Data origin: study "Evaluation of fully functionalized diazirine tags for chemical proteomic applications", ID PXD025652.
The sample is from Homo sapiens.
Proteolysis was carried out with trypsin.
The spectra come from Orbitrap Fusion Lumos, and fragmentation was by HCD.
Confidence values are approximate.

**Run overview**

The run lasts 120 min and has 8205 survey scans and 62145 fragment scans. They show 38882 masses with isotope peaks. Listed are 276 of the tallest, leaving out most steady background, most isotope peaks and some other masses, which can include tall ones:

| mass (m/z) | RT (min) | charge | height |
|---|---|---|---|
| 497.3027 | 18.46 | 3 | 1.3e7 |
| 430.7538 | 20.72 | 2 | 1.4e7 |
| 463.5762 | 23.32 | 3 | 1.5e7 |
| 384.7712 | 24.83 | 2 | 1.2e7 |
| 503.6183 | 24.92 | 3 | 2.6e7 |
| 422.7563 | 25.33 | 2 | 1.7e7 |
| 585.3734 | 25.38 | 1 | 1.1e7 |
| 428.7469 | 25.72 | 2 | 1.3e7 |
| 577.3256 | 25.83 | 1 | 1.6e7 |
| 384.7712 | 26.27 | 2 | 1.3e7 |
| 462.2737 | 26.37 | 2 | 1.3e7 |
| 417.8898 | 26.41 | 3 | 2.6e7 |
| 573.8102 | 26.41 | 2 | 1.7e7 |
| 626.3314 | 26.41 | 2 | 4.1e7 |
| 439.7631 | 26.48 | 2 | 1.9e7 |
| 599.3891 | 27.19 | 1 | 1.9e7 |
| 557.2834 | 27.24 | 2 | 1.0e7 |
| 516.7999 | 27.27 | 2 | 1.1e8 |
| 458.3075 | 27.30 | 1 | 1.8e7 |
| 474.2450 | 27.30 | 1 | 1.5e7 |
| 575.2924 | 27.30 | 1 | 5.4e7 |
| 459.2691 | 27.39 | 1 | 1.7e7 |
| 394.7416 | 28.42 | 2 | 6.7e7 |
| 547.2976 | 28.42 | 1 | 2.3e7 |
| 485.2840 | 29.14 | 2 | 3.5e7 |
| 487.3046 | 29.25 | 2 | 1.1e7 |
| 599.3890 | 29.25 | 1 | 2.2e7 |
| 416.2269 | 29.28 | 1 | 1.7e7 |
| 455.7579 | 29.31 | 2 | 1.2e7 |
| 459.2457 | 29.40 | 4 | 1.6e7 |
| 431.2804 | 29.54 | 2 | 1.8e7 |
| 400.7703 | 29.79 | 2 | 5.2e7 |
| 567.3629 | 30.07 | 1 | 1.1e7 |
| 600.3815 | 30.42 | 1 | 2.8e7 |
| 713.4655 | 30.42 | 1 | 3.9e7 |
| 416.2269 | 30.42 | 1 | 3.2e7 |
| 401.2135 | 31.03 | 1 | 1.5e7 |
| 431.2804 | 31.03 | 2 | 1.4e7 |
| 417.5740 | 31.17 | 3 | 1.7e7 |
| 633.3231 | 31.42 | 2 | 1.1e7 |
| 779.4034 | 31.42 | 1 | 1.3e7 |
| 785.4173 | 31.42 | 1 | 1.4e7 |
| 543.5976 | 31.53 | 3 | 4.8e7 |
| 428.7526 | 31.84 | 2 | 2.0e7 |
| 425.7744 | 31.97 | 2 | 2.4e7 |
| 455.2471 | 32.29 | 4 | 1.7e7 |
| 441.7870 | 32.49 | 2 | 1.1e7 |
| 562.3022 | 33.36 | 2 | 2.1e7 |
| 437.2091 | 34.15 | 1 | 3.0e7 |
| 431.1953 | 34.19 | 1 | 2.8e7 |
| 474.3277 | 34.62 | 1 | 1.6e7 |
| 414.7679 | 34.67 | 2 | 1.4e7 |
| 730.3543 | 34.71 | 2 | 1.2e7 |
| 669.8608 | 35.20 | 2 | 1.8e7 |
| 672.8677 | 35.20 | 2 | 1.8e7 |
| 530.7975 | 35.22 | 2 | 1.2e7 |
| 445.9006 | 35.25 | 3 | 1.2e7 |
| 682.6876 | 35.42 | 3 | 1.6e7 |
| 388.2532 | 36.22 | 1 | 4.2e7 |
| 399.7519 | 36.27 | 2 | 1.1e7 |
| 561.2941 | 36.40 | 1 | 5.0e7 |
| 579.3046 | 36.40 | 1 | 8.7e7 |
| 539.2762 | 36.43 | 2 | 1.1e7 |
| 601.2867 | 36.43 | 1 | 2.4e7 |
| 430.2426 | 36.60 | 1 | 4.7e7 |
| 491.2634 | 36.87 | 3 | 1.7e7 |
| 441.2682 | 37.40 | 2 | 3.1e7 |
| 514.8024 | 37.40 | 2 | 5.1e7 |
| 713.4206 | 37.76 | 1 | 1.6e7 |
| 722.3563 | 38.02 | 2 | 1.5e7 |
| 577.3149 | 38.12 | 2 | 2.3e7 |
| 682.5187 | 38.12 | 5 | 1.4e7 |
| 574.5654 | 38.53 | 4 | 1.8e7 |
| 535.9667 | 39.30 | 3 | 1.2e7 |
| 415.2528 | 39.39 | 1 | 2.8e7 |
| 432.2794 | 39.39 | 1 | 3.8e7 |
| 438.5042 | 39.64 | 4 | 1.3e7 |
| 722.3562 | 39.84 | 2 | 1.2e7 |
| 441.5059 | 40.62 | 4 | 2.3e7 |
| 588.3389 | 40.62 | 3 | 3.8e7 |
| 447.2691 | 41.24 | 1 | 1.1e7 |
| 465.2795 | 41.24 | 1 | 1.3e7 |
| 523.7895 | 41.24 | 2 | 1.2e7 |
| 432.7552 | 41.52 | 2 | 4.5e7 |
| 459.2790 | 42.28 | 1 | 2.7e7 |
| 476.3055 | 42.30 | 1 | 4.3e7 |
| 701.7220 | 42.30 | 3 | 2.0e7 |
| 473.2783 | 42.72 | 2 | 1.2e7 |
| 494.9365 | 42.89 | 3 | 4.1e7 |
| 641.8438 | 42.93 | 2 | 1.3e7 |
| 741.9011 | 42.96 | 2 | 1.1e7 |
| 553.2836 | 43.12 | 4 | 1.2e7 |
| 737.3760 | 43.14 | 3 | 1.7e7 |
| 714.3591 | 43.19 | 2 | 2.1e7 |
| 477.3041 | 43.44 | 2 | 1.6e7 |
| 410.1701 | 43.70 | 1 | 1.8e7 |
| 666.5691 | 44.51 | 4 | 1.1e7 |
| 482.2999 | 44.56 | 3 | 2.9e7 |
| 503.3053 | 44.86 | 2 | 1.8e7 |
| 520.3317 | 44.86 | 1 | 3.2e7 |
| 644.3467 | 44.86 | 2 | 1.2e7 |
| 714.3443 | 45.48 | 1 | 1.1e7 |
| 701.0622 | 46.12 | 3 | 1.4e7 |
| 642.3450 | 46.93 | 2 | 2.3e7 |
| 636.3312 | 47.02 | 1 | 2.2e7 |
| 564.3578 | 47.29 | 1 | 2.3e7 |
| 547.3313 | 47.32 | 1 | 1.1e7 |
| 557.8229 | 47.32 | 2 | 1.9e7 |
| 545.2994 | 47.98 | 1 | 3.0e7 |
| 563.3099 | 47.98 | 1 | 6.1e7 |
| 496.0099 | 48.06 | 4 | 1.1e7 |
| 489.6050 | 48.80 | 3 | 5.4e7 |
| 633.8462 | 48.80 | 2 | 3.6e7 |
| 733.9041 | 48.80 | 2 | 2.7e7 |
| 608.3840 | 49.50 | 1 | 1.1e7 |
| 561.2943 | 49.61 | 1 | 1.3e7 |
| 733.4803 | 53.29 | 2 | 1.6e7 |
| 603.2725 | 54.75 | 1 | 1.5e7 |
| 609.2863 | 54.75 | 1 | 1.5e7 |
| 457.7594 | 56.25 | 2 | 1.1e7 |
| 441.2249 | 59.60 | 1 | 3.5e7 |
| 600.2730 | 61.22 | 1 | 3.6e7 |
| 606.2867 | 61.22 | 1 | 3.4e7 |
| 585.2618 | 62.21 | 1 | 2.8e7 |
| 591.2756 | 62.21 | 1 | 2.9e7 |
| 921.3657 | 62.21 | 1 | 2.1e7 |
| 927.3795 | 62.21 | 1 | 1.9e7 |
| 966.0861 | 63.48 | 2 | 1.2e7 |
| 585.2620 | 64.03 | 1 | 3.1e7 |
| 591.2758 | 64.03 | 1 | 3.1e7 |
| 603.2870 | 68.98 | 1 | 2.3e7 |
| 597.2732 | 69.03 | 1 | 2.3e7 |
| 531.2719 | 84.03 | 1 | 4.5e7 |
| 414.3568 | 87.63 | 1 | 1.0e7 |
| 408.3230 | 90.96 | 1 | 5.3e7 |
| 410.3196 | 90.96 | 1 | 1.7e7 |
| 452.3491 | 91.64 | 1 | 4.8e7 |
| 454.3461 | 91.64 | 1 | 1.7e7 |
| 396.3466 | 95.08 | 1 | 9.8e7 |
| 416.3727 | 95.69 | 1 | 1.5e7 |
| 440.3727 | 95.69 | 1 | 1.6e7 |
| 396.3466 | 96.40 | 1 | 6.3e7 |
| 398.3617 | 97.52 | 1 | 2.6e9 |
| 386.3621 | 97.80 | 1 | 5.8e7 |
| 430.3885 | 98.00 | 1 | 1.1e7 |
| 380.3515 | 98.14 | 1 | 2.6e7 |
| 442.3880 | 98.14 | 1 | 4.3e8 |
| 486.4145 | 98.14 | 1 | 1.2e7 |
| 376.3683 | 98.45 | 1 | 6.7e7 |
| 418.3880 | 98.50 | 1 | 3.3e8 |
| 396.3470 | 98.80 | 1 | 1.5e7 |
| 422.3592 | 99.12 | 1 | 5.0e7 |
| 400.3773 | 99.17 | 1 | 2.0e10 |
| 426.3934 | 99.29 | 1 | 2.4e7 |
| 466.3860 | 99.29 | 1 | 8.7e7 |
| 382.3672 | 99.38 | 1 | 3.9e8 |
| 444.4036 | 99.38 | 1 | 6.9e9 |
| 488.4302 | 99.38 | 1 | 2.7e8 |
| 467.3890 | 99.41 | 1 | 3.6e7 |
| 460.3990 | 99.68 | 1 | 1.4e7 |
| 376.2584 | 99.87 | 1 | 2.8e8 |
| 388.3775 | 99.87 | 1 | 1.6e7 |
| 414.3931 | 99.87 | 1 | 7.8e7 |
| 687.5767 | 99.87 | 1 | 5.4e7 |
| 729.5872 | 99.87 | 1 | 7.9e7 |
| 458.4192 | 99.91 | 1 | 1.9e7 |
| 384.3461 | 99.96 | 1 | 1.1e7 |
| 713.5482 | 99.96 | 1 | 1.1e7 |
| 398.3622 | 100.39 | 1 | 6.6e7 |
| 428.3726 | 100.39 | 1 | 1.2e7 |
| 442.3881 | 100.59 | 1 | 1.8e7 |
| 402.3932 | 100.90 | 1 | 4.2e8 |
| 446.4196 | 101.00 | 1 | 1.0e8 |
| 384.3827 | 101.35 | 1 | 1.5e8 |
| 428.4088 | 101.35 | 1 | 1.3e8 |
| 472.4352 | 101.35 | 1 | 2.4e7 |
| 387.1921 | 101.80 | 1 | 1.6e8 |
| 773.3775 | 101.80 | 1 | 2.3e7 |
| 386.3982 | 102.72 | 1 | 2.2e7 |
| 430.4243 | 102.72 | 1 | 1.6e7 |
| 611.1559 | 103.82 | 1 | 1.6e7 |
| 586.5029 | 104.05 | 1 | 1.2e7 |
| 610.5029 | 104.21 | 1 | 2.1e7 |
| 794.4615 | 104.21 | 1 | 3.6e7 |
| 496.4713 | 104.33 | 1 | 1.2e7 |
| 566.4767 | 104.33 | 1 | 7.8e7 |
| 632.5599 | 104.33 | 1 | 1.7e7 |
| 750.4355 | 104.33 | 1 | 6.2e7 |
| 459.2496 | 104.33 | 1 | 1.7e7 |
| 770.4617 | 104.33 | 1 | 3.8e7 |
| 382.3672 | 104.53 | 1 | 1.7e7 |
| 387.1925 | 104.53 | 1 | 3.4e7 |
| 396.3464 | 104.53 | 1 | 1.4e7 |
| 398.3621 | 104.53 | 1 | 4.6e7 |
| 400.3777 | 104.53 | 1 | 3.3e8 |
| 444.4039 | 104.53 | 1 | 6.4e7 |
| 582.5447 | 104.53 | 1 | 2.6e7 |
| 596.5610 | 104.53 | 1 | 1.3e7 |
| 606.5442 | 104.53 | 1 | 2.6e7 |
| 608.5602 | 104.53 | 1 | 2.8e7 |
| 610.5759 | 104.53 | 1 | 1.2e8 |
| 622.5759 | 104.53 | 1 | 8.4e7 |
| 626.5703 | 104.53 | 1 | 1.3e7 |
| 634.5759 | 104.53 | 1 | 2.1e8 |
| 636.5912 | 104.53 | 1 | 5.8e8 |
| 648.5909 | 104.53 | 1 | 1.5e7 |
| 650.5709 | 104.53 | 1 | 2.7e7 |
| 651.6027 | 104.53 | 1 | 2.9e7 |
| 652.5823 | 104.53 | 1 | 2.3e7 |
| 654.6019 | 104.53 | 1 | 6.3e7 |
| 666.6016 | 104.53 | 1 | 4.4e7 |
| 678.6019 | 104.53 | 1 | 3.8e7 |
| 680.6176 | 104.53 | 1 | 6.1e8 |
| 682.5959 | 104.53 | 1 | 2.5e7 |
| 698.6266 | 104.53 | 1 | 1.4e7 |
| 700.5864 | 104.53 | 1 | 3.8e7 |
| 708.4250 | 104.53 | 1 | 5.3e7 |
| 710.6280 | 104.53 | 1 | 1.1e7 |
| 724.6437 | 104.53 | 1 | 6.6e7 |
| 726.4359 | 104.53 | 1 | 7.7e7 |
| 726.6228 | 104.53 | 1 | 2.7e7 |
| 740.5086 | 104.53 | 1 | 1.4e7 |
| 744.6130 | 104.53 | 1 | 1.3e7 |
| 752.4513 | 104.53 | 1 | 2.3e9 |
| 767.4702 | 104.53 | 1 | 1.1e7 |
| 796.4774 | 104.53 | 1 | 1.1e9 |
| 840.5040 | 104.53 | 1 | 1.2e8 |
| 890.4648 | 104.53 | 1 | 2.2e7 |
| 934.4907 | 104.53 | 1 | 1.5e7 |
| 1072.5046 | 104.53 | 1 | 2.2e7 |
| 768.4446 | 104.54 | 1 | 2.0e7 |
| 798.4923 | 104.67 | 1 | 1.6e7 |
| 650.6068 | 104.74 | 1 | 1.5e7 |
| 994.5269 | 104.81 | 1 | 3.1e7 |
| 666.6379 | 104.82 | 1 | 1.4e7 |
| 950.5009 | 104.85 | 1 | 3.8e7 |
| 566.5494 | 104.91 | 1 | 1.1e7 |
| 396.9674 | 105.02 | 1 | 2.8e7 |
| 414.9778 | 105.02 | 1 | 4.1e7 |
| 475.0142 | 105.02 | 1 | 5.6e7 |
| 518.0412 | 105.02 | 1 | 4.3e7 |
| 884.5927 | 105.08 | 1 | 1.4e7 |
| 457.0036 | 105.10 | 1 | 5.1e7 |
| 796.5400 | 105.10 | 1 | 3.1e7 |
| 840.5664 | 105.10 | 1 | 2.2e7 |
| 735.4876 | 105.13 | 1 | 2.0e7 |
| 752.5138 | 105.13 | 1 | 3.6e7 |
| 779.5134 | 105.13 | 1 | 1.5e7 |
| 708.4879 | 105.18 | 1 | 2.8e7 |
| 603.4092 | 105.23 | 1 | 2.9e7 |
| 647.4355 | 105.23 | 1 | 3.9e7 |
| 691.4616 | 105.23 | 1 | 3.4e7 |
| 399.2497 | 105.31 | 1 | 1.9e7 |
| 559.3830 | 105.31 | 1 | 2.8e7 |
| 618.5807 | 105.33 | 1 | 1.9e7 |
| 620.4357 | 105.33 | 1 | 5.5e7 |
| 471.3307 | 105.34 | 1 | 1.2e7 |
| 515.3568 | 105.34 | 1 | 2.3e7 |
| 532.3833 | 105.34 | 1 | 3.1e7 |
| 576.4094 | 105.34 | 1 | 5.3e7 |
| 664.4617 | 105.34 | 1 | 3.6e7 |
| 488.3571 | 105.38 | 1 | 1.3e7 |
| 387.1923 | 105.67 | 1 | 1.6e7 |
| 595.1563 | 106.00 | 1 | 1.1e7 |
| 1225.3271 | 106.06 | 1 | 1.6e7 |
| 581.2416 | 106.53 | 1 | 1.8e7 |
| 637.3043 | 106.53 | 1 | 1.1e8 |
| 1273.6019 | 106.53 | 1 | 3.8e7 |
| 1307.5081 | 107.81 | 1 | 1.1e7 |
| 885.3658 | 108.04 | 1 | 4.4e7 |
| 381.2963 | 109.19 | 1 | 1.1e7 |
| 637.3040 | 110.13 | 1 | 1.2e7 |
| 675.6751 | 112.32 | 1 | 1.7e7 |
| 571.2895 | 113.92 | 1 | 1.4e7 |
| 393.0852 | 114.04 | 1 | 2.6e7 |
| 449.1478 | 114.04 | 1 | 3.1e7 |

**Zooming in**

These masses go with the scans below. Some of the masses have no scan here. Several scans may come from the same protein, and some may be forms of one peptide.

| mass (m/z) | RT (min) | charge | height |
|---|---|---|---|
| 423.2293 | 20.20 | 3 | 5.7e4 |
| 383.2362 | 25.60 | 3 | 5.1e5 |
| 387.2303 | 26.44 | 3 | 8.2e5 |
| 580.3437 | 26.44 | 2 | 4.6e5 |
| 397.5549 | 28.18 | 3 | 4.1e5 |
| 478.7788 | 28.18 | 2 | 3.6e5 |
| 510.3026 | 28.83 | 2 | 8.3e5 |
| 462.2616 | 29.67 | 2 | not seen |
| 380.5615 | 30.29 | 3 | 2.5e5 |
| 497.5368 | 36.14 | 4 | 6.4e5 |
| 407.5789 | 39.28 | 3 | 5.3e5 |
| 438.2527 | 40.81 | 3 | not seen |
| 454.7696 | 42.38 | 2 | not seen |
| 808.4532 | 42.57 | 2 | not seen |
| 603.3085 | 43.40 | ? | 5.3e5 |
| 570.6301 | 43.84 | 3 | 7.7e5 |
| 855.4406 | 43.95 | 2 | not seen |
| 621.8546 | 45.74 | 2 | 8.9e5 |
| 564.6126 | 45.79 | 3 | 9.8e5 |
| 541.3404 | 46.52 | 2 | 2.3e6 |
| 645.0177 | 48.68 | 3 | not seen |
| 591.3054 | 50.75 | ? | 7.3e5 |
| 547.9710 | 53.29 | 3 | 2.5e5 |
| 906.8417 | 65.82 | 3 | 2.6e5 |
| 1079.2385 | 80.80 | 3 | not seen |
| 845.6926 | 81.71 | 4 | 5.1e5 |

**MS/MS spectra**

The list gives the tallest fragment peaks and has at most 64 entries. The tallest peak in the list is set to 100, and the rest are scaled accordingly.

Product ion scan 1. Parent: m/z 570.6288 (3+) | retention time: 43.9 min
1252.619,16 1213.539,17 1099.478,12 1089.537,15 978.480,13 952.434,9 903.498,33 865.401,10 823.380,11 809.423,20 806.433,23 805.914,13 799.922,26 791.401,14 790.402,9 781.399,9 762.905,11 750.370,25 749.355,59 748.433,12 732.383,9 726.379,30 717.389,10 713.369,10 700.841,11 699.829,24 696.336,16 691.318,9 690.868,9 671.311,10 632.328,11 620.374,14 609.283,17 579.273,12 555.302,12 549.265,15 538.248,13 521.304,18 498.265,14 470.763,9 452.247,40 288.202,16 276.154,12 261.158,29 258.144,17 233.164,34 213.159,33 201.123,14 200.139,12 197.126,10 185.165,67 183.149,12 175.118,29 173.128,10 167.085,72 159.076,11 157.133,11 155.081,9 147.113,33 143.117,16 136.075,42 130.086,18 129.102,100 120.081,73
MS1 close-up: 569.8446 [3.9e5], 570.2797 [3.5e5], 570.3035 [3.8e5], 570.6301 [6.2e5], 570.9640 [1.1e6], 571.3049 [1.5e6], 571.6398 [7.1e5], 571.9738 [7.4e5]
Interpreted peaks: {"147.11": "y1+", "276.15": "y2+", "538.25": "y4+", "609.28": "y5+", "823.38": "y7+", "952.43": "y8+", "1099.48": "y9+", "1213.54": "y10+", "671.31": "y11++", "699.83": "y12++", "749.36": "y13++", "805.91": "y14++", "213.16": "b2+", "129.10": "y1-H2O+", "130.09": "y1-NH3+", "258.14": "y2-H2O+", "691.32": "y6-NH3+", "185.17": "a2+", "120.08": "immonium F"}
Likeliest peptide: VLVGKNFEDVAFDEK
How sure: high, 99%
Source protein: Protein disulfide-isomerase (P4HB, P07237)
Likely co-fragmented peptide: LFAKYGEPGEVFINK (3+, m/z 571.31): b2+ 261.16, y4+ 521.30, y5+ 620.37, y7+ 806.43, y11+ 1252.62

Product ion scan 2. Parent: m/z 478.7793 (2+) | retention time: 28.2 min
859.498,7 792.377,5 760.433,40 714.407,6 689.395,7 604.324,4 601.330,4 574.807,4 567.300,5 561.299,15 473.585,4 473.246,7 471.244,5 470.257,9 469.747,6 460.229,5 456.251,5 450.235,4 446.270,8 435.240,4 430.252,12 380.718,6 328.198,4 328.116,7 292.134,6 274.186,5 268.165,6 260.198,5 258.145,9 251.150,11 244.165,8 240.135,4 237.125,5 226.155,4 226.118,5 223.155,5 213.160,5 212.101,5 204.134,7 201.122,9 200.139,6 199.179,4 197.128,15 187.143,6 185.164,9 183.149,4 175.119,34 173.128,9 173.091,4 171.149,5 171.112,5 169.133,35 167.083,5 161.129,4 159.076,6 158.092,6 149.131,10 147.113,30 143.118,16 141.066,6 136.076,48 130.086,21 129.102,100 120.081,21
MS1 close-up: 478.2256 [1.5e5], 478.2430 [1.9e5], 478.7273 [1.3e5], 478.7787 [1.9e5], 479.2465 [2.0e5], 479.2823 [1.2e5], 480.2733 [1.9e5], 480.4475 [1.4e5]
Interpreted peaks: {"175.12": "y1+", "446.27": "y4+", "561.30": "y5+", "689.40": "y6+", "760.43": "y7+", "380.72": "y7++", "859.50": "y8+", "430.25": "y8++", "197.13": "b2+", "268.17": "b3+", "158.09": "y1-NH3+", "169.13": "a2+"}
Likeliest peptide: PVAKDLASR
How sure: high, 99%
Source protein: Succinate dehydrogenase [ubiquinone] flavoprotein subunit, mitochondrial (SDHA, P31040)

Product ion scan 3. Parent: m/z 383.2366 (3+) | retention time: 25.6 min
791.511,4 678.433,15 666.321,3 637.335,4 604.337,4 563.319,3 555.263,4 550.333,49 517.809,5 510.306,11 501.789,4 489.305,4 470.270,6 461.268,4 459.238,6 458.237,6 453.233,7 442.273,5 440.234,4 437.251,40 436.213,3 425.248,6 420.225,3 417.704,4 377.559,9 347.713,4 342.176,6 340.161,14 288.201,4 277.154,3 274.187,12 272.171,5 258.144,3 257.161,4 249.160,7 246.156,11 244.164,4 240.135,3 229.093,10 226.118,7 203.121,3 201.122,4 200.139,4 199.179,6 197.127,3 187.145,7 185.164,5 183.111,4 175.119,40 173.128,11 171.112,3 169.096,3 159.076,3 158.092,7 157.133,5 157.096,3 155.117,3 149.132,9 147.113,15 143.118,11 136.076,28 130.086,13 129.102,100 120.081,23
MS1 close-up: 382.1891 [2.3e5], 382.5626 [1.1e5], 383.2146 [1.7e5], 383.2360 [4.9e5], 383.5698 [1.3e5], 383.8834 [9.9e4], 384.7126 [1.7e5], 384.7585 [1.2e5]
Interpreted peaks: {"175.12": "y1+", "274.19": "y2+", "437.25": "y3+", "550.33": "y4+", "678.43": "y5+", "791.51": "y6+", "510.31": "y8++", "470.27": "b4+", "158.09": "y1-NH3+", "257.16": "y2-NH3+", "420.23": "y3-NH3+", "501.79": "y8-NH3++", "226.12": "b2-NH3+", "340.16": "b3-NH3+", "347.71": "b6-NH3++", "377.56": "p-NH3+++", "229.09": "internal NN", "249.16": "internal LY-CO", "277.15": "internal LY", "342.18": "internal NNI", "136.08": "immonium Y"}
Likeliest peptide: KNNIKLYVR
How sure: high, 99%
Source protein: Heat shock protein HSP 90-beta (HSP90AB1, P08238) (or a close relative)

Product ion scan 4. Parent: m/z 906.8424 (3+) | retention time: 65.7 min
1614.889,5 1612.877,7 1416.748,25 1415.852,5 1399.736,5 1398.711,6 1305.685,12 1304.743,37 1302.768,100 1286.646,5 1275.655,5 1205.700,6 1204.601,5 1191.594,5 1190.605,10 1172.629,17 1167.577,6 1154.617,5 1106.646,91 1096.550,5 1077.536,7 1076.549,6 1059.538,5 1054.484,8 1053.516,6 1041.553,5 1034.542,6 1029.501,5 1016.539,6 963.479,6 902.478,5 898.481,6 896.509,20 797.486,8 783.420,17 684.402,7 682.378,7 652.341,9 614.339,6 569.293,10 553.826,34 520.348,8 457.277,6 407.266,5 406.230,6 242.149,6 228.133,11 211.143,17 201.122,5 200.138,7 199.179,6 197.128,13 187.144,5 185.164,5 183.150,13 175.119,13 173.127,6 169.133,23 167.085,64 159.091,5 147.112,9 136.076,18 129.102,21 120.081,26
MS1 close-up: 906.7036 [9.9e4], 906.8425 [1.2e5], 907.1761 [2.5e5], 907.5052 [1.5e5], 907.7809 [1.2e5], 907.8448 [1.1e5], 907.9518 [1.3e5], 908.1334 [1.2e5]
Interpreted peaks: {"147.11": "y1+", "406.23": "y4+", "569.29": "y5+", "682.38": "y6+", "783.42": "y7+", "896.51": "y8+", "1106.65": "y10+", "553.83": "y10++", "1205.70": "y11+", "1302.77": "y12+", "1415.85": "y13+", "457.28": "b5+", "684.40": "b7+", "797.49": "b8+", "1172.63": "b13+", "652.34": "b14++", "1416.75": "b15+", "1612.88": "b17+", "129.10": "y1-H2O+", "1154.62": "b13-H2O+", "1286.65": "b14-NH3+", "1399.74": "b15-NH3+", "169.13": "internal PV-CO", "173.13": "internal IS-CO", "183.15": "internal LP-CO", "197.13": "internal PV", "200.14": "internal LN-CO", "201.12": "internal IS", "211.14": "internal LP", "228.13": "internal LN", "242.15": "internal GAI", "407.27": "internal LPVP", "520.35": "internal PVPLL", "136.08": "immonium Y"}
Likeliest peptide: SKGAILNISSGSGMLPVPLLTIYSATK
How sure: high, 99%
Source protein: Very-long-chain 3-oxoacyl-CoA reductase (HSD17B12, Q53GQ0)

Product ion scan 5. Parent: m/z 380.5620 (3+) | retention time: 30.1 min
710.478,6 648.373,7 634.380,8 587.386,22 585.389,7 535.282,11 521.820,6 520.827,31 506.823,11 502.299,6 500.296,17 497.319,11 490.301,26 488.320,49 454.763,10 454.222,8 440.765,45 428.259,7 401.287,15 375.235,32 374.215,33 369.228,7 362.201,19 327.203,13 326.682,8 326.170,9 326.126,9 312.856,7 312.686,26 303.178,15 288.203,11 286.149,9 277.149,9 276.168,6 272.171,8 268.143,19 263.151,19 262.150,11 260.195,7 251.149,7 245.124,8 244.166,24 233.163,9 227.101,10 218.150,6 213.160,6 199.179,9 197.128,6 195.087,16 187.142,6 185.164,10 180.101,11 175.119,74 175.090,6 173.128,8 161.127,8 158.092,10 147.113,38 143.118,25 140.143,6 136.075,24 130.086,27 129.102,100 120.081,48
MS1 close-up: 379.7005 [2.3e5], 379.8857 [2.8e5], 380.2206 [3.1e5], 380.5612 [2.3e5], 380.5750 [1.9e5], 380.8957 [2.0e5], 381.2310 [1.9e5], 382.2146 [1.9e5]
Interpreted peaks: {"175.12": "y1+", "262.15": "y2+", "375.24": "y3+", "488.32": "y4+", "587.39": "y5+", "195.09": "b2+", "326.13": "b3+", "454.22": "b4+", "277.15": "b5++", "326.68": "b6++", "158.09": "y1-NH3+", "245.12": "y2-NH3+", "535.28": "b5-H2O+", "268.14": "b5-H2O++", "374.22": "b7-H2O++"}
Likeliest peptide: HGMKVVLISR
How sure: high, 99%
Source protein: Very-long-chain 3-oxoacyl-CoA reductase (HSD17B12, Q53GQ0)

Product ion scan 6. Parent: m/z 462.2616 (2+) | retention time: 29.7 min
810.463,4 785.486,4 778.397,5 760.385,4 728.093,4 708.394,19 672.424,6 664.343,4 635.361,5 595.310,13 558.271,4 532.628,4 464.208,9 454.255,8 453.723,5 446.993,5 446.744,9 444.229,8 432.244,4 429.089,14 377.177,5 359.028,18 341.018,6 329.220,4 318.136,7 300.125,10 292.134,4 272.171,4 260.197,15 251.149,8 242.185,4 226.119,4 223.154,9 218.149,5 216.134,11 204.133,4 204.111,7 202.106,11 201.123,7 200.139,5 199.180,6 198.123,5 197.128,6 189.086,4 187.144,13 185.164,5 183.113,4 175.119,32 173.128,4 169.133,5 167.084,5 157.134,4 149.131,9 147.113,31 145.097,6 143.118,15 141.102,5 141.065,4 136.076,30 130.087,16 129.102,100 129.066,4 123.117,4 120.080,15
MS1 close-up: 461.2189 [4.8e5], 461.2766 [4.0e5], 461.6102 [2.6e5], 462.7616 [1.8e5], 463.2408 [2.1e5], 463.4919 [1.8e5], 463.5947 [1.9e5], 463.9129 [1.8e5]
Interpreted peaks: {"147.11": "y1+", "260.20": "y2+", "432.24": "y4+", "595.31": "y5+", "708.39": "y6+", "216.13": "b2+", "329.22": "b3+", "129.10": "y1-H2O+", "130.09": "y1-NH3+", "242.19": "y2-H2O+", "198.12": "b2-H2O+", "760.39": "b7-NH3+", "136.08": "immonium Y"}
Likeliest peptide: SKLYGDLK
How sure: high, 99%
Source protein: Succinate dehydrogenase [ubiquinone] flavoprotein subunit, mitochondrial (SDHA, P31040)

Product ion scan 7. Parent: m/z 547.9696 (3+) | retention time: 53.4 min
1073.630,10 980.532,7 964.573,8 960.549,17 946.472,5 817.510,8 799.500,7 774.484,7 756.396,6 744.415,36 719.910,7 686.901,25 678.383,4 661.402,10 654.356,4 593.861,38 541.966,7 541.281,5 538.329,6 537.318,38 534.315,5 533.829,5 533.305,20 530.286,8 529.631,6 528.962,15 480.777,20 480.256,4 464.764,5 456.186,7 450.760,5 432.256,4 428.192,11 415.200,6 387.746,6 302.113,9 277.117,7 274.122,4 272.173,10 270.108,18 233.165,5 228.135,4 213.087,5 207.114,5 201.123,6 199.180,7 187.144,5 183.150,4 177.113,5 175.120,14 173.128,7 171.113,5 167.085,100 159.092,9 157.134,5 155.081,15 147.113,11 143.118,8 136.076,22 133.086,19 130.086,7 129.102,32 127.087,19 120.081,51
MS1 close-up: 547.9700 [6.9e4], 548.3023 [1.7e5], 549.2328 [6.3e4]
Interpreted peaks: {"175.12": "y1+", "432.26": "y4+", "533.31": "y5+", "661.40": "y6+", "774.48": "y7+", "387.75": "y7++", "960.55": "y9+", "480.78": "y9++", "1073.63": "y10+", "537.32": "y10++", "593.86": "y11++", "686.90": "y12++", "744.42": "y13++", "528.96": "y14+++", "155.08": "b2+", "270.11": "b3+", "456.19": "b4+", "678.38": "y12-NH3++", "127.09": "a2+", "428.19": "a4+", "541.97": "p-H2O+++", "143.12": "internal LG-CO", "171.11": "internal LG", "213.09": "internal PD", "302.11": "internal DW", "415.20": "internal DWI", "159.09": "immonium W"}
Likeliest peptide: GPDWILGEIKTSGLR
How sure: high, 99%
Source protein: NADH dehydrogenase [ubiquinone] flavoprotein 1, mitochondrial (NDUFV1, P49821)

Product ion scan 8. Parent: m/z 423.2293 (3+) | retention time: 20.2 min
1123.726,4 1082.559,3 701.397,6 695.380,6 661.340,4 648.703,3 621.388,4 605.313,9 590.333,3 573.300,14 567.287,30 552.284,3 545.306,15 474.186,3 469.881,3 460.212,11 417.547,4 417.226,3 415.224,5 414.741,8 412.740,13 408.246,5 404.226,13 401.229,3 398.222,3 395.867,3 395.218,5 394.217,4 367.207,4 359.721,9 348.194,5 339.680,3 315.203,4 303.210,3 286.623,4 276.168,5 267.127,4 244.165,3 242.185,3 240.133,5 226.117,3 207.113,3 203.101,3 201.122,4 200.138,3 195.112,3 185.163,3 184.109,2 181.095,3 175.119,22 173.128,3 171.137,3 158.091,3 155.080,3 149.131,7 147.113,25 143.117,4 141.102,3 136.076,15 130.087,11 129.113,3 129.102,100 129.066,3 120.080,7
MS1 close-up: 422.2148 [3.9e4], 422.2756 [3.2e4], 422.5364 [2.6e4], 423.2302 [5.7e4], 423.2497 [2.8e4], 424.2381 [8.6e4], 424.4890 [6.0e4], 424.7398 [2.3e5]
Interpreted peaks: {"175.12": "y1+", "276.17": "y2+", "404.23": "y3+", "567.29": "y4+", "695.38": "y5+", "348.19": "y5++", "460.21": "b4+", "573.30": "b5+", "701.40": "b6+", "158.09": "y1-NH3+", "339.68": "y5-NH3++", "129.11": "a1+", "545.31": "a5+", "417.23": "p-H2O+++", "417.55": "p-NH3+++", "136.08": "immonium Y"}
Likeliest peptide: RESSLKYQTR
How sure: high, 99%
Source protein: Mitotic checkpoint protein BUB3 (BUB3, O43684)

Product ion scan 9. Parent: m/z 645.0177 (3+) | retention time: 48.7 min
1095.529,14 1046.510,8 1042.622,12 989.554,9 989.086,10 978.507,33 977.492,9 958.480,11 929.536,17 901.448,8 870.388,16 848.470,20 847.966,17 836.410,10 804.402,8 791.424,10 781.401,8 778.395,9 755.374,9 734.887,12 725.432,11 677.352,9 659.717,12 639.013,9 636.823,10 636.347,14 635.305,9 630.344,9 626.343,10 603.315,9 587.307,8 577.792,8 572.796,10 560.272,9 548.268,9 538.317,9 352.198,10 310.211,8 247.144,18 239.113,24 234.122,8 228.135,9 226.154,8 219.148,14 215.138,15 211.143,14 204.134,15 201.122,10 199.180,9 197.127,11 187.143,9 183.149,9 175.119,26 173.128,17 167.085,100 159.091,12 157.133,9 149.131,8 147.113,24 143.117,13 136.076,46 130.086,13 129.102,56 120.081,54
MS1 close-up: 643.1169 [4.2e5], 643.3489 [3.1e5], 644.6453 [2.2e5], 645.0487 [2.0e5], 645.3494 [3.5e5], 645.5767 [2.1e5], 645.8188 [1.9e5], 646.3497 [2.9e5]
Interpreted peaks: {"147.11": "y1+", "204.13": "y2+", "870.39": "y8+", "1095.53": "y10+", "548.27": "y10++", "734.89": "y13++", "791.42": "y14++", "847.97": "y15++", "239.11": "b2+", "352.20": "b3+", "725.43": "b6+", "129.10": "y1-H2O+", "130.09": "y1-NH3+", "639.01": "p-H2O+++", "120.08": "immonium F", "136.08": "immonium Y", "848.47": "y15++ 13C"}
Likeliest peptide: THILLFLPKSVSDYDGK
How sure: high, 99%
Source protein: Protein disulfide-isomerase (P4HB, P07237)

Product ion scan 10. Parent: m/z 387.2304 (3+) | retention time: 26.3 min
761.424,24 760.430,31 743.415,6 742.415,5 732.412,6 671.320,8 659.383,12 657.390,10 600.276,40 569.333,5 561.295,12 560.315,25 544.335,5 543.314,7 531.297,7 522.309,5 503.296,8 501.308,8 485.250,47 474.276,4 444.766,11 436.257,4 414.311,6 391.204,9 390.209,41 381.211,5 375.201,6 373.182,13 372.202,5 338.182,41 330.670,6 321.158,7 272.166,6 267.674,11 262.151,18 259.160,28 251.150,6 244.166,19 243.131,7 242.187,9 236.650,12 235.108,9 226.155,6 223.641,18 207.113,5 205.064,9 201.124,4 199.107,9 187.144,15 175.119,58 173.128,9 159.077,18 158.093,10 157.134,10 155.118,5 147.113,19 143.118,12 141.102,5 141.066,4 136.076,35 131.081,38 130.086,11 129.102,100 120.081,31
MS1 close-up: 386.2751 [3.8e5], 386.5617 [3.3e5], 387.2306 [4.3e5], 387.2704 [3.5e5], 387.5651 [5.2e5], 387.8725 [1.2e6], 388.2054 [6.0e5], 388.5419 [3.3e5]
Interpreted peaks: {"175.12": "y1+", "262.15": "y2+", "390.21": "y3+", "503.30": "y4+", "560.32": "y5+", "659.38": "y6+", "760.43": "y7+", "444.77": "y8++", "159.08": "b2+", "657.39": "b7+", "158.09": "y1-NH3+", "372.20": "y3-H2O+", "373.18": "y3-NH3+", "742.42": "y7-H2O+", "436.26": "y8-NH3++", "141.07": "b2-H2O+", "131.08": "a2+", "244.17": "a3+"}
Likeliest peptide: SAIKTVGLQSR
How sure: high, 99%
Source protein: Very-long-chain 3-oxoacyl-CoA reductase (HSD17B12, Q53GQ0)

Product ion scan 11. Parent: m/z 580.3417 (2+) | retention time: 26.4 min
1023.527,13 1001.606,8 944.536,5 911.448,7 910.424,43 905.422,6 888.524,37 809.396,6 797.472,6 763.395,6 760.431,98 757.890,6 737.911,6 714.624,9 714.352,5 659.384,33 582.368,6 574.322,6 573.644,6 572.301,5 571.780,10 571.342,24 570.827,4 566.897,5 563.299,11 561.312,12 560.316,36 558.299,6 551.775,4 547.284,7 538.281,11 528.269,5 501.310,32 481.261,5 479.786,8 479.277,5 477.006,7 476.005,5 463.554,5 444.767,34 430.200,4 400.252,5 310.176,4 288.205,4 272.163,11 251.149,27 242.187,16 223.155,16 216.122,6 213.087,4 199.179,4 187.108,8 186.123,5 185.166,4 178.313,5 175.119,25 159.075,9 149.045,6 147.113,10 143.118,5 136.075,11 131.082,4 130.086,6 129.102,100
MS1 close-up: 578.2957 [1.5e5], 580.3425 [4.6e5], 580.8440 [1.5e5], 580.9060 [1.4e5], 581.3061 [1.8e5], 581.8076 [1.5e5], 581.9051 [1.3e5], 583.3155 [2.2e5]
The same neutral mass as scan 10, at another charge and at about the same time. The peaks in common include scan 10's b2+, y1+, y5+, y6+, y7+ and y8++.
Interpreted peaks: {"175.12": "y1+", "560.32": "y5+", "659.38": "y6+", "760.43": "y7+", "888.52": "y8+", "444.77": "y8++", "1001.61": "y9+", "159.08": "b2+", "272.16": "b3+", "400.25": "b4+", "501.31": "b5+", "582.37": "b6-H2O+", "131.08": "a2+", "571.34": "p-H2O++", "242.19": "internal IK"}
Likeliest peptide: SAIKTVGLQSR
How sure: high, 99%
Source protein: Very-long-chain 3-oxoacyl-CoA reductase (HSD17B12, Q53GQ0)

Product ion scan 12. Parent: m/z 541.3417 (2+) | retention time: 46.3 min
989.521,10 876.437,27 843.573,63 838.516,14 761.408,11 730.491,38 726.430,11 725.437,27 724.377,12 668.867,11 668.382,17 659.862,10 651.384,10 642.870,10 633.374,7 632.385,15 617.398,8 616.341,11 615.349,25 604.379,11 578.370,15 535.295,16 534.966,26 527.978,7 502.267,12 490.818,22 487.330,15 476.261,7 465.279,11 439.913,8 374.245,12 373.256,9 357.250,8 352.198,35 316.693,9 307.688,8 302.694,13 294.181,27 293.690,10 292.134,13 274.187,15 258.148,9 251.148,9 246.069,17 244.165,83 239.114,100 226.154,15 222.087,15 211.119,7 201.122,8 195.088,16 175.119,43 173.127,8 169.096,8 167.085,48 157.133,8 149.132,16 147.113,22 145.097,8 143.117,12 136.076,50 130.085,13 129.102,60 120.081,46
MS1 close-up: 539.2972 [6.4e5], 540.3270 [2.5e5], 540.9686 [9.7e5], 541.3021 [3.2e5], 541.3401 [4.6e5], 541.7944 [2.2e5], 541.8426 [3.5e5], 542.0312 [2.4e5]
Relative to scan 9, the neutral mass is about 851.36 Da lighter. Shared peaks include scan 9's b2+, b3+, b6+ and y1+. Shifted by that mass: scan 9's y10+ to 244.17 (y2+ here).
Interpreted peaks: {"147.11": "y1+", "244.17": "y2+", "357.25": "y3+", "617.40": "y5+", "730.49": "y6+", "843.57": "y7+", "490.82": "y8++", "239.11": "b2+", "352.20": "b3+", "465.28": "b4+", "578.37": "b5+", "725.44": "b6+", "838.52": "b7+", "129.10": "y1-H2O+", "130.09": "y1-NH3+", "226.15": "y2-H2O+", "211.12": "a2+", "251.15": "internal HI", "374.25": "internal LLF", "487.33": "internal ILLF", "120.08": "immonium F"}
Likeliest peptide: THILLFLPK
How sure: high, 99%
Source protein: Protein disulfide-isomerase (P4HB, P07237)

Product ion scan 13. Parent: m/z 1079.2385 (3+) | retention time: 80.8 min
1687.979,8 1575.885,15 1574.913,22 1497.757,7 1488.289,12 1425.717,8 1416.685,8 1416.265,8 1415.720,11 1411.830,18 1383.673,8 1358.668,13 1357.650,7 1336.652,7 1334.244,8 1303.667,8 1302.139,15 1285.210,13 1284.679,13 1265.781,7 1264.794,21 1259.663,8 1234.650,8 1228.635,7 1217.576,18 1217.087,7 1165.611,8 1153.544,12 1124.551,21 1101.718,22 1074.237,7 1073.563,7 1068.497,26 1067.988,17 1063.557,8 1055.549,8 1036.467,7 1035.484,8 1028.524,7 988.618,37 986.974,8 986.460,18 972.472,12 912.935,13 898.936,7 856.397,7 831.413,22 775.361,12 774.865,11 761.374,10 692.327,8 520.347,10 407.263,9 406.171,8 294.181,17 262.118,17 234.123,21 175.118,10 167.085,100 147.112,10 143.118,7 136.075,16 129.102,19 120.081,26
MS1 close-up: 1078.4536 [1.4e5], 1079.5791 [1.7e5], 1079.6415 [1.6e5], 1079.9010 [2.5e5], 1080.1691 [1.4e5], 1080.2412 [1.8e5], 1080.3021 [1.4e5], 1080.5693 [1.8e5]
Interpreted peaks: {"147.11": "y1+", "294.18": "y2+", "407.26": "y3+", "520.35": "y4+", "988.62": "y9+", "1101.72": "y10+", "1411.83": "y12+", "1574.91": "y13+", "1687.98": "y14+", "1284.68": "y21++", "1334.24": "y22++", "262.12": "b2+", "406.17": "b4+", "774.87": "b13++", "831.41": "b14++", "912.94": "b15++", "986.46": "b16++", "1067.99": "b17++", "1124.55": "b18++", "1217.09": "b20++", "1302.14": "b22++", "1358.67": "b23++", "129.10": "y1-H2O+", "692.33": "b12-H2O++", "234.12": "a2+", "1073.56": "p-NH3+++", "120.08": "immonium F", "136.08": "immonium Y", "775.36": "b13++ 13C", "1068.50": "b17++ 13C"}
Likeliest peptide: NFGSYVTHETKHFIYFYLGQVAILLFK
How sure: high, 99%
Source protein: Dynein light chain 1, cytoplasmic (DYNLL1, P63167) (or a close relative)

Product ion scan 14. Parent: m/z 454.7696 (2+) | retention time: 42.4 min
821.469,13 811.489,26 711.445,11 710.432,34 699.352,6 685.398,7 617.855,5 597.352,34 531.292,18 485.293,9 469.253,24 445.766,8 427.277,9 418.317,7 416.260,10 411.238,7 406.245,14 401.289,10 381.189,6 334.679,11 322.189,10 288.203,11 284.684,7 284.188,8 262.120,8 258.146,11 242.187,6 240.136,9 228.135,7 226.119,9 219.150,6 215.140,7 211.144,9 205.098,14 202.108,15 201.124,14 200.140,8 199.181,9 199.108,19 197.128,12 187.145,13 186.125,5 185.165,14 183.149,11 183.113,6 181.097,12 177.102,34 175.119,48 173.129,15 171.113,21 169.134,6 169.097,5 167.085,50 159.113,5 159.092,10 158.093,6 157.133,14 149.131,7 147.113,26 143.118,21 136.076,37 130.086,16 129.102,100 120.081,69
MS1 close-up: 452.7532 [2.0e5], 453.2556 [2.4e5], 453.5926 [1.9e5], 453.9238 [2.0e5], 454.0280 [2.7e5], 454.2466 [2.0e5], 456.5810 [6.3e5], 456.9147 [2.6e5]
Interpreted peaks: {"175.12": "y1+", "322.19": "y2+", "469.25": "y3+", "597.35": "y4+", "710.43": "y5+", "811.49": "y6+", "406.25": "y6++", "199.11": "b2+", "158.09": "y1-NH3+", "181.10": "b2-H2O+", "171.11": "a2+", "445.77": "p-H2O++", "120.08": "immonium F"}
Likeliest peptide: PTIKFFR
How sure: high, 99%
Source protein: Protein disulfide-isomerase (P4HB, P07237) (or a close relative)

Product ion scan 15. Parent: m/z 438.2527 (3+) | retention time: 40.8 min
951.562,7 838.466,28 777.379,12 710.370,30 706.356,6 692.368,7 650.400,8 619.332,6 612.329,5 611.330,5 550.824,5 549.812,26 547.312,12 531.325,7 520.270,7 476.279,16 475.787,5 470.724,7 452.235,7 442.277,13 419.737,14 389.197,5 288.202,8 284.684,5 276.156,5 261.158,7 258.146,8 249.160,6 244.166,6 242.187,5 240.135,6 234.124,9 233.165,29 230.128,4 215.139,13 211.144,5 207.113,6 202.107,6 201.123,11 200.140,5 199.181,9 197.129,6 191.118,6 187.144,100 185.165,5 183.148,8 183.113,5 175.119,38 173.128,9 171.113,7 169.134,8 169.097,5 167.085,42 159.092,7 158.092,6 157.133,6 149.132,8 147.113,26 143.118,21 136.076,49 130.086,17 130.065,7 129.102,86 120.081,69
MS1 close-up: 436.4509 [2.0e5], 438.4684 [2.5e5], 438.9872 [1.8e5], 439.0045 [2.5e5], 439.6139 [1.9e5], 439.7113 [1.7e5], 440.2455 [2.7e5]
Interpreted peaks: {"147.11": "y1+", "276.16": "y2+", "547.31": "y5+", "710.37": "y6+", "838.47": "y7+", "419.74": "y7++", "951.56": "y8+", "549.81": "y9++", "215.14": "b2+", "129.10": "y1-H2O+", "130.09": "y1-NH3+", "258.15": "y2-H2O+", "230.13": "y4-NH3++", "692.37": "y6-H2O+", "197.13": "b2-H2O+", "187.14": "a2+", "173.13": "internal SI-CO", "183.11": "internal SI-H2O", "201.12": "internal SI", "233.17": "internal IF-CO", "242.19": "internal LK", "261.16": "internal IF", "120.08": "immonium F", "136.08": "immonium Y"}
Likeliest peptide: TIFLKYASIEK
How sure: high, 99%
Source protein: Electrogenic aspartate/glutamate antiporter SLC25A13, mitochondrial (SLC25A13, Q9UJS0)

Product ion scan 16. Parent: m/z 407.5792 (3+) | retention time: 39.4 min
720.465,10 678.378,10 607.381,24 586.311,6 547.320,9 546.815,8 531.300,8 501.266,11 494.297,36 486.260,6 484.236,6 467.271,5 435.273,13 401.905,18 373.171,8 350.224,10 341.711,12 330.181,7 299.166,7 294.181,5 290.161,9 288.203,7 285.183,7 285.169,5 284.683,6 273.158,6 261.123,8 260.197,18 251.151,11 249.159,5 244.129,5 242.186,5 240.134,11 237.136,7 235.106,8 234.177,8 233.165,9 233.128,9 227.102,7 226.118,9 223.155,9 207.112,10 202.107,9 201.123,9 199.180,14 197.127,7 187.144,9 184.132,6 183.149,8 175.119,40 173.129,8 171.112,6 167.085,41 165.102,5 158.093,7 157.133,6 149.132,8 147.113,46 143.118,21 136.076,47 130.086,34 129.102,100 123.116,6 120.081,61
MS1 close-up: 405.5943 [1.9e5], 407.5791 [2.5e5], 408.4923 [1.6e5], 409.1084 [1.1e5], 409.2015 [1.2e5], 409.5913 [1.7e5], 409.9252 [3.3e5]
Interpreted peaks: {"147.11": "y1+", "260.20": "y2+", "494.30": "y4+", "607.38": "y5+", "720.47": "y6+", "546.82": "y9++", "244.13": "b2+", "373.17": "b3+", "501.27": "b4+", "129.10": "y1-H2O+", "130.09": "y1-NH3+", "242.19": "y2-H2O+", "226.12": "b2-H2O+", "227.10": "b2-NH3+", "484.24": "b4-NH3+", "299.17": "b5-NH3++", "401.91": "p-NH3+++", "120.08": "immonium F", "547.32": "y9++ 13C"}
Likeliest peptide: KDEKLLSFLK
How sure: high, 99%
Source protein: NADH dehydrogenase [ubiquinone] 1 alpha subcomplex assembly factor 4 (NDUFAF4, Q9P032)

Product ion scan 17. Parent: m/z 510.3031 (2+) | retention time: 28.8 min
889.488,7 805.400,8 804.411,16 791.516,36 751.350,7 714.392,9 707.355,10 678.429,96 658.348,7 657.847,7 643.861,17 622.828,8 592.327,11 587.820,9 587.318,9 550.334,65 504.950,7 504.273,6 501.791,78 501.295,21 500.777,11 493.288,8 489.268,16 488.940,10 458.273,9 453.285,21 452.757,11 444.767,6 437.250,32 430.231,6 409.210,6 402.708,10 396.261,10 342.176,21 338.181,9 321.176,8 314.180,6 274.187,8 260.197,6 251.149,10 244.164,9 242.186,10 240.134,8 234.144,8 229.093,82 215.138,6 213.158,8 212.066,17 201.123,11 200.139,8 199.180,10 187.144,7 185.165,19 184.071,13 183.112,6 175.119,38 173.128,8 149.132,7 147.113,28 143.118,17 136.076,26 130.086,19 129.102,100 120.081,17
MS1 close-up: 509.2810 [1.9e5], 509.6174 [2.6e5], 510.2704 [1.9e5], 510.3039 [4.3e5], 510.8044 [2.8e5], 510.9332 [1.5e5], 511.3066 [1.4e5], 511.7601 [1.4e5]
Against scan 3, the neutral mass is about 128.10 Da lighter. Shared peaks include scan 3's y1+, y2+, y3+, y4+, y5+ and y6+. Shifted by that mass: scan 3's b4+ to 342.18 (b3+ here).
Interpreted peaks: {"175.12": "y1+", "274.19": "y2+", "437.25": "y3+", "550.33": "y4+", "678.43": "y5+", "791.52": "y6+", "396.26": "y6++", "453.29": "y7++", "229.09": "b2+", "342.18": "b3+", "444.77": "y7-NH3++", "212.07": "b2-NH3+", "314.18": "a3+", "501.30": "p-H2O++", "501.79": "p-NH3++", "242.19": "internal IK", "136.08": "immonium Y"}
Likeliest peptide: NNIKLYVR
How sure: high, 99%
Source protein: Heat shock protein HSP 90-beta (HSP90AB1, P08238) (or a close relative)

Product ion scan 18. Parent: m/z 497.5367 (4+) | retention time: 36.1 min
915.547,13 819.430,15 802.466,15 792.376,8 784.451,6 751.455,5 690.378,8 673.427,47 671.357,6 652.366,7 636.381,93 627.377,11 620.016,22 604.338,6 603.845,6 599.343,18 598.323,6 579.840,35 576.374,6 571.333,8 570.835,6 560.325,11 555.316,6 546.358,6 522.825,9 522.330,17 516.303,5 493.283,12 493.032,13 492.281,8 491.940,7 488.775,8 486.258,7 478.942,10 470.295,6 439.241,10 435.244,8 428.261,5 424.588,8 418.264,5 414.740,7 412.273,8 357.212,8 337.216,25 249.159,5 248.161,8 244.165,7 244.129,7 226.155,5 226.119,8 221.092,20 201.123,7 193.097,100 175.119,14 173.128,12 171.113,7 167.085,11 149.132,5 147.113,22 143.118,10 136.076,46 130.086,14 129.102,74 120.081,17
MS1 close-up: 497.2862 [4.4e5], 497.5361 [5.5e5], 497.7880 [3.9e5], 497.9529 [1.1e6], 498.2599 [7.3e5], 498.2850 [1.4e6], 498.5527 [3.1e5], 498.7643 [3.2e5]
Interpreted peaks: {"147.11": "y1+", "418.26": "y4+", "546.36": "y5+", "560.33": "y10++", "603.85": "y11++", "652.37": "y12++", "435.24": "y12+++", "620.02": "y17+++", "226.16": "b2+", "555.32": "b5+", "671.36": "b12++", "129.10": "y1-H2O+", "130.09": "y1-NH3+", "201.12": "y4-NH3++", "493.03": "p-NH3++++", "120.08": "immonium F", "493.28": "p-NH3++++ 13C"}
Likeliest peptide: KPTLDKPSPETFVKSAIK isolated at M+1
How sure: high, 99%
Source protein: Very-long-chain 3-oxoacyl-CoA reductase (HSD17B12, Q53GQ0)

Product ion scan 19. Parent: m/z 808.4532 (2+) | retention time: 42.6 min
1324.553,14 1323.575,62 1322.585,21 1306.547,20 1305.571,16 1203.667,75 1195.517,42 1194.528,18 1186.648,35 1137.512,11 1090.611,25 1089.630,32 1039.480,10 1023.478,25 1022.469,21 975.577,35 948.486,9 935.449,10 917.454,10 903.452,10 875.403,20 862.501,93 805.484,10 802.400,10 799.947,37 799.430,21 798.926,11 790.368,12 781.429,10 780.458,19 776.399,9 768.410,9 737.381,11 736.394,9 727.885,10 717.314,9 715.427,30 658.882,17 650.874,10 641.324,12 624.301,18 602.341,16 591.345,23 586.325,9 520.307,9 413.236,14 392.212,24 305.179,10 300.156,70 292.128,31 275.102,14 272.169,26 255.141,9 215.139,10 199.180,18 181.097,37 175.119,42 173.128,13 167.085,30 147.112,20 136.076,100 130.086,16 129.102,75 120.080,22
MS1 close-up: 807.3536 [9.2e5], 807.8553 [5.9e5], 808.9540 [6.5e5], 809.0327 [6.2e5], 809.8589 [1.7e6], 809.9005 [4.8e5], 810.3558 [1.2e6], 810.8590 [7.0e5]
Interpreted peaks: {"147.11": "y1+", "305.18": "y3+", "392.21": "y4+", "520.31": "y5+", "591.35": "y6+", "805.48": "y8+", "862.50": "y9+", "975.58": "y10+", "1089.63": "y11+", "1203.67": "y12+", "602.34": "y12++", "658.88": "y13++", "715.43": "y14++", "300.16": "b3+", "413.24": "b4+", "641.32": "b6+", "129.10": "y1-H2O+", "130.09": "y1-NH3+", "1186.65": "y12-NH3+", "624.30": "b6-NH3+", "736.39": "b7-H2O+", "737.38": "b7-NH3+", "799.95": "p-NH3++", "215.14": "internal TI"}
Likeliest peptide: ADLINNLGTIAKSGTK
How sure: high, 99%
Source protein: Heat shock protein HSP 90-beta (HSP90AB1, P08238) (or a close relative)

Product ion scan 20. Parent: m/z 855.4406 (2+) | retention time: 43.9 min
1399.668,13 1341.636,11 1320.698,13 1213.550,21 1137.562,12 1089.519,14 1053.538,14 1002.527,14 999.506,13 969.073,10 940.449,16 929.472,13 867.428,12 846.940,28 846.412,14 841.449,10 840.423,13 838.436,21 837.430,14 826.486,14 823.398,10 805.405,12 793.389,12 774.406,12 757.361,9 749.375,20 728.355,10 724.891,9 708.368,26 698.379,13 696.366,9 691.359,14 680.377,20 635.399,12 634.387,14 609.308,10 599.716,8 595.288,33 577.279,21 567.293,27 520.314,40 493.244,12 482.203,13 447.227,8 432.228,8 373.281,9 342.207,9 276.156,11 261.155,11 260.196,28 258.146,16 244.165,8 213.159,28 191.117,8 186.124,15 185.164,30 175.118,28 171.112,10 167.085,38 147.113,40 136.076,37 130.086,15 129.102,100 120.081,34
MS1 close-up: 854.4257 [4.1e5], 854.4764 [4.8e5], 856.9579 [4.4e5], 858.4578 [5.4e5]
Same neutral mass as scan 1, in a different charge state and at about the same time. The peaks in common include scan 1's b2+, y1+, y2+, y7+ and y10+.
Interpreted peaks: {"147.11": "y1+", "276.16": "y2+", "708.37": "y6+", "823.40": "y7+", "1213.55": "y10+", "1341.64": "y11+", "749.38": "y13++", "213.16": "b2+", "1002.53": "b9+", "129.10": "y1-H2O+", "130.09": "y1-NH3+", "258.15": "y2-H2O+", "493.24": "b9-NH3++", "185.16": "a2+", "846.94": "p-NH3++", "120.08": "immonium F"}
Likeliest peptide: VLVGKNFEDVAFDEK
How sure: high, 99%
Source protein: Protein disulfide-isomerase (P4HB, P07237)

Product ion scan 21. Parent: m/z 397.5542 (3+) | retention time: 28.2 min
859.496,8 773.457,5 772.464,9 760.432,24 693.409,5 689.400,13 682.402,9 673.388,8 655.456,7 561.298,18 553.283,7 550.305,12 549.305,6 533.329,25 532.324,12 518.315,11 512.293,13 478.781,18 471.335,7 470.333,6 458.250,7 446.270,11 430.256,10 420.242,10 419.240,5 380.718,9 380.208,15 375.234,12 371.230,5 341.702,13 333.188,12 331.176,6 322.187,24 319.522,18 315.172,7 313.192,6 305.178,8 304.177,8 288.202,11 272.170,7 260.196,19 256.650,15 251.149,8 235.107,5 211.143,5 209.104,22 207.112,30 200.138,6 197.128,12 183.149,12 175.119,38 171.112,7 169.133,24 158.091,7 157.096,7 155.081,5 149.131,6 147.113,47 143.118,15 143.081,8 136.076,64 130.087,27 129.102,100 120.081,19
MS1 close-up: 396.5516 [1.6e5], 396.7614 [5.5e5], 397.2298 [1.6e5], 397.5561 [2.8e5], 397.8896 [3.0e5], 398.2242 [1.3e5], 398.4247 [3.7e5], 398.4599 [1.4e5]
Against scan 2, the neutral mass is about 234.10 Da heavier. The two peak together, so the shorter may have broken off the longer in the ion source. Recurring here: scan 2's y1+, y4+, y5+, y6+, y7+, y7++, y8+ and y8++.
Interpreted peaks: {"175.12": "y1+", "333.19": "y3+", "446.27": "y4+", "561.30": "y5+", "689.40": "y6+", "760.43": "y7+", "380.72": "y7++", "859.50": "y8+", "430.26": "y8++", "478.78": "y9++", "319.52": "y9+++", "235.11": "b2+", "158.09": "y1-NH3+", "315.17": "y3-H2O+", "207.11": "a2+", "136.08": "immonium Y"}
Likeliest peptide: YAPVAKDLASR
How sure: high, 99%
Source protein: Succinate dehydrogenase [ubiquinone] flavoprotein subunit, mitochondrial (SDHA, P31040)
Likely co-fragmented peptide: HAIPIIK (2+, m/z 396.26): y1+ 147.11, b2+ 209.10, y2+ 260.20, b3+ 322.19, b4+ 419.24, y4+ 470.33, b5+ 532.32

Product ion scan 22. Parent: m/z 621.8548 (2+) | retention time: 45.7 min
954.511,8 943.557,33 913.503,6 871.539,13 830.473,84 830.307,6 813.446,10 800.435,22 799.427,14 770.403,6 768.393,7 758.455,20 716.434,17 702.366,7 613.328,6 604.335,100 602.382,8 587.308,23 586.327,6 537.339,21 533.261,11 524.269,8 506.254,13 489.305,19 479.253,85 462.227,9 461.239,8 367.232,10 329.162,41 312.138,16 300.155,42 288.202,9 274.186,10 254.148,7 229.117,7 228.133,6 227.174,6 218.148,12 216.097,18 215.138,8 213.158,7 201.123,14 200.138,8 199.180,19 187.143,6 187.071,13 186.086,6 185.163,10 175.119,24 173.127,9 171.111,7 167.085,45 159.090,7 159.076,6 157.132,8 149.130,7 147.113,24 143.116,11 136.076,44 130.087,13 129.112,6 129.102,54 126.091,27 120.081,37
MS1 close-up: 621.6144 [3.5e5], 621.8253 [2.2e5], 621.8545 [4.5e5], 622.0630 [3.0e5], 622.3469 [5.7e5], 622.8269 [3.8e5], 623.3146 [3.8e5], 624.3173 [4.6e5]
Relative to scan 19, the neutral mass is about 373.20 Da lighter. Shared peaks include scan 19's b3+ and y1+. Shifted by that mass: scan 19's y6+ to 218.15 (y2+ here), y9+ to 489.31 (y5+ here), y10+ to 602.38 (y6+ here), y11+ to 716.43 (y7+ here), y12+ to 830.47 (y8+ here).
Interpreted peaks: {"147.11": "y1+", "218.15": "y2+", "489.31": "y5+", "602.38": "y6+", "716.43": "y7+", "830.47": "y8+", "943.56": "y9+", "586.33": "y11++", "187.07": "b2+", "300.16": "b3+", "129.10": "y1-H2O+", "130.09": "y1-NH3+", "200.14": "y2-H2O+", "201.12": "y2-NH3+", "813.45": "y8-NH3+", "159.08": "a2+"}
Likeliest peptide: ADLINNLGTIAK
How sure: high, 99%
Source protein: Heat shock protein HSP 90-beta (HSP90AB1, P08238) (or a close relative)

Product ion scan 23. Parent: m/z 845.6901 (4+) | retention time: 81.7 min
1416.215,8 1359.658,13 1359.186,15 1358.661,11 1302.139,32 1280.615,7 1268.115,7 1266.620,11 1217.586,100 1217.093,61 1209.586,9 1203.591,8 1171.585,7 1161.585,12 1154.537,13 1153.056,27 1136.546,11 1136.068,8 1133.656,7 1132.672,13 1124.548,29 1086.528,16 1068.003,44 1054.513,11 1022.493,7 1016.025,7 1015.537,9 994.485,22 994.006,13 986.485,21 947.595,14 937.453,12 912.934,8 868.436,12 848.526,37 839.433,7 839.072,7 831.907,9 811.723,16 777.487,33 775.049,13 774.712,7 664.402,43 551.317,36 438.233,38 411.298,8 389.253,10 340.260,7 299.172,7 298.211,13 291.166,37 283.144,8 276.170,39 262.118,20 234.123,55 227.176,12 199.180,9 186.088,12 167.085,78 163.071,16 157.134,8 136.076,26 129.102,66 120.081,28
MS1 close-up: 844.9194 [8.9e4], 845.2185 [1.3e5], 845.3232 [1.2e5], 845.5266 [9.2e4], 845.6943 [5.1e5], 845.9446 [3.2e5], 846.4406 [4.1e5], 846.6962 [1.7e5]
Relative to scan 13, the neutral mass is about 144.04 Da heavier. The peaks in common include that scan's b2+, b15++, b17++, b18++, b20++, b22++ and b23++. Moved by the same mass: scan 13's y9+ to 1132.67 (y11+ here).
Interpreted peaks: {"163.07": "y2+", "291.17": "y3+", "438.23": "y4+", "551.32": "y5+", "664.40": "y6+", "777.49": "y7+", "389.25": "y7++", "848.53": "y8+", "947.60": "y9+", "1132.67": "y11+", "262.12": "b2+", "912.93": "b15++", "986.49": "b16++", "1068.00": "b17++", "1124.55": "b18++", "1153.06": "b19++", "1217.09": "b20++", "811.72": "b20+++", "1266.62": "b21++", "1302.14": "b22++", "868.44": "b22+++", "1358.66": "b23++", "234.12": "a2+", "186.09": "internal GQ", "199.18": "internal IL-CO", "227.18": "internal IL", "276.17": "internal FK", "298.21": "internal AIL", "299.17": "internal LGQ", "340.26": "internal ILL", "411.30": "internal AILL", "120.08": "immonium F", "136.08": "immonium Y", "1217.59": "b20++ 13C"}
Likeliest peptide: NFGSYVTHETKHFIYFYLGQVAILLFKSG
How sure: high, 99%
Source protein: Dynein light chain 1, cytoplasmic (DYNLL1, P63167) (or a close relative)

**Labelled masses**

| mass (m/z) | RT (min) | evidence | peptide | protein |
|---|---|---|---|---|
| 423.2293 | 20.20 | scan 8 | RESSLKYQTR | BUB3 |
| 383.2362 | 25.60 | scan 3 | KNNIKLYVR | HSP90AB1 (or a close relative) |
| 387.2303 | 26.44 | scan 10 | SAIKTVGLQSR | HSD17B12 |
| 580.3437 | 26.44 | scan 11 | SAIKTVGLQSR | HSD17B12 |
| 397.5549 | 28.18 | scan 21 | YAPVAKDLASR | SDHA |
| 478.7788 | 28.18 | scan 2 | PVAKDLASR | SDHA |
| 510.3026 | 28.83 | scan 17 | NNIKLYVR | HSP90AB1 (or a close relative) |
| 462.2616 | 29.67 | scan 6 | SKLYGDLK | SDHA |
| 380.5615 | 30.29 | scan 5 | HGMKVVLISR | HSD17B12 |
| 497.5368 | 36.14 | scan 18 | KPTLDKPSPETFVKSAIK isolated at M+1 | HSD17B12 |
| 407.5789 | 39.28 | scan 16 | KDEKLLSFLK | NDUFAF4 |
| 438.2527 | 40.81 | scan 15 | TIFLKYASIEK | SLC25A13 |
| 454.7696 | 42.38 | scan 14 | PTIKFFR | P4HB (or a close relative) |
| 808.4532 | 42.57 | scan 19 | ADLINNLGTIAKSGTK | HSP90AB1 (or a close relative) |
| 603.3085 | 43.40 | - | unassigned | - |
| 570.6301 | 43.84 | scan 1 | VLVGKNFEDVAFDEK | P4HB |
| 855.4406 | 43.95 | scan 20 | VLVGKNFEDVAFDEK | P4HB |
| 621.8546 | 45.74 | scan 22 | ADLINNLGTIAK | HSP90AB1 (or a close relative) |
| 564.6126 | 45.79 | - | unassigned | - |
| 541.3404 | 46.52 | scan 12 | THILLFLPK | P4HB |
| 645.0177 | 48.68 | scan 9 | THILLFLPKSVSDYDGK | P4HB |
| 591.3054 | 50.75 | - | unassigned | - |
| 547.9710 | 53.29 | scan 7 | GPDWILGEIKTSGLR | NDUFV1 |
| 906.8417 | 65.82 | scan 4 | SKGAILNISSGSGMLPVPLLTIYSATK | HSD17B12 |
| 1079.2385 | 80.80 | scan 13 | NFGSYVTHETKHFIYFYLGQVAILLFK | DYNLL1 (or a close relative) |
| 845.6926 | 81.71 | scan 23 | NFGSYVTHETKHFIYFYLGQVAILLFKSG | DYNLL1 (or a close relative) |

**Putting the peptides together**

- Scans 1, 9, 12, 14 and 20: 4 peptides of Protein disulfide-isomerase (P4HB, P07237). These scans cover residues 100-106, 255-271 and 371-385 of its 508 residues. 1 of the peptides could also come from a close relative.
- Scans 2, 6 and 21: 3 peptides of Succinate dehydrogenase [ubiquinone] flavoprotein subunit, mitochondrial (SDHA, P31040). These scans cover residues 330-340 and 540-547 of its 664 residues.
- Scans 3, 17, 19 and 22: 4 peptides of Heat shock protein HSP 90-beta (HSP90AB1, P08238). These scans cover residues 96-111 and 350-358 of its 724 residues. Each could also come from a close relative.
- Scans 4, 5, 10, 11 and 18: 4 peptides of Very-long-chain 3-oxoacyl-CoA reductase (HSD17B12, Q53GQ0). These scans cover residues 73-82, 180-206 and 244-268 of its 312 residues.
- Scans 13 and 23: 2 peptides of Dynein light chain 1, cytoplasmic (DYNLL1, P63167). These scans cover residues 61-89 of its 89 residues. Each could also come from a close relative.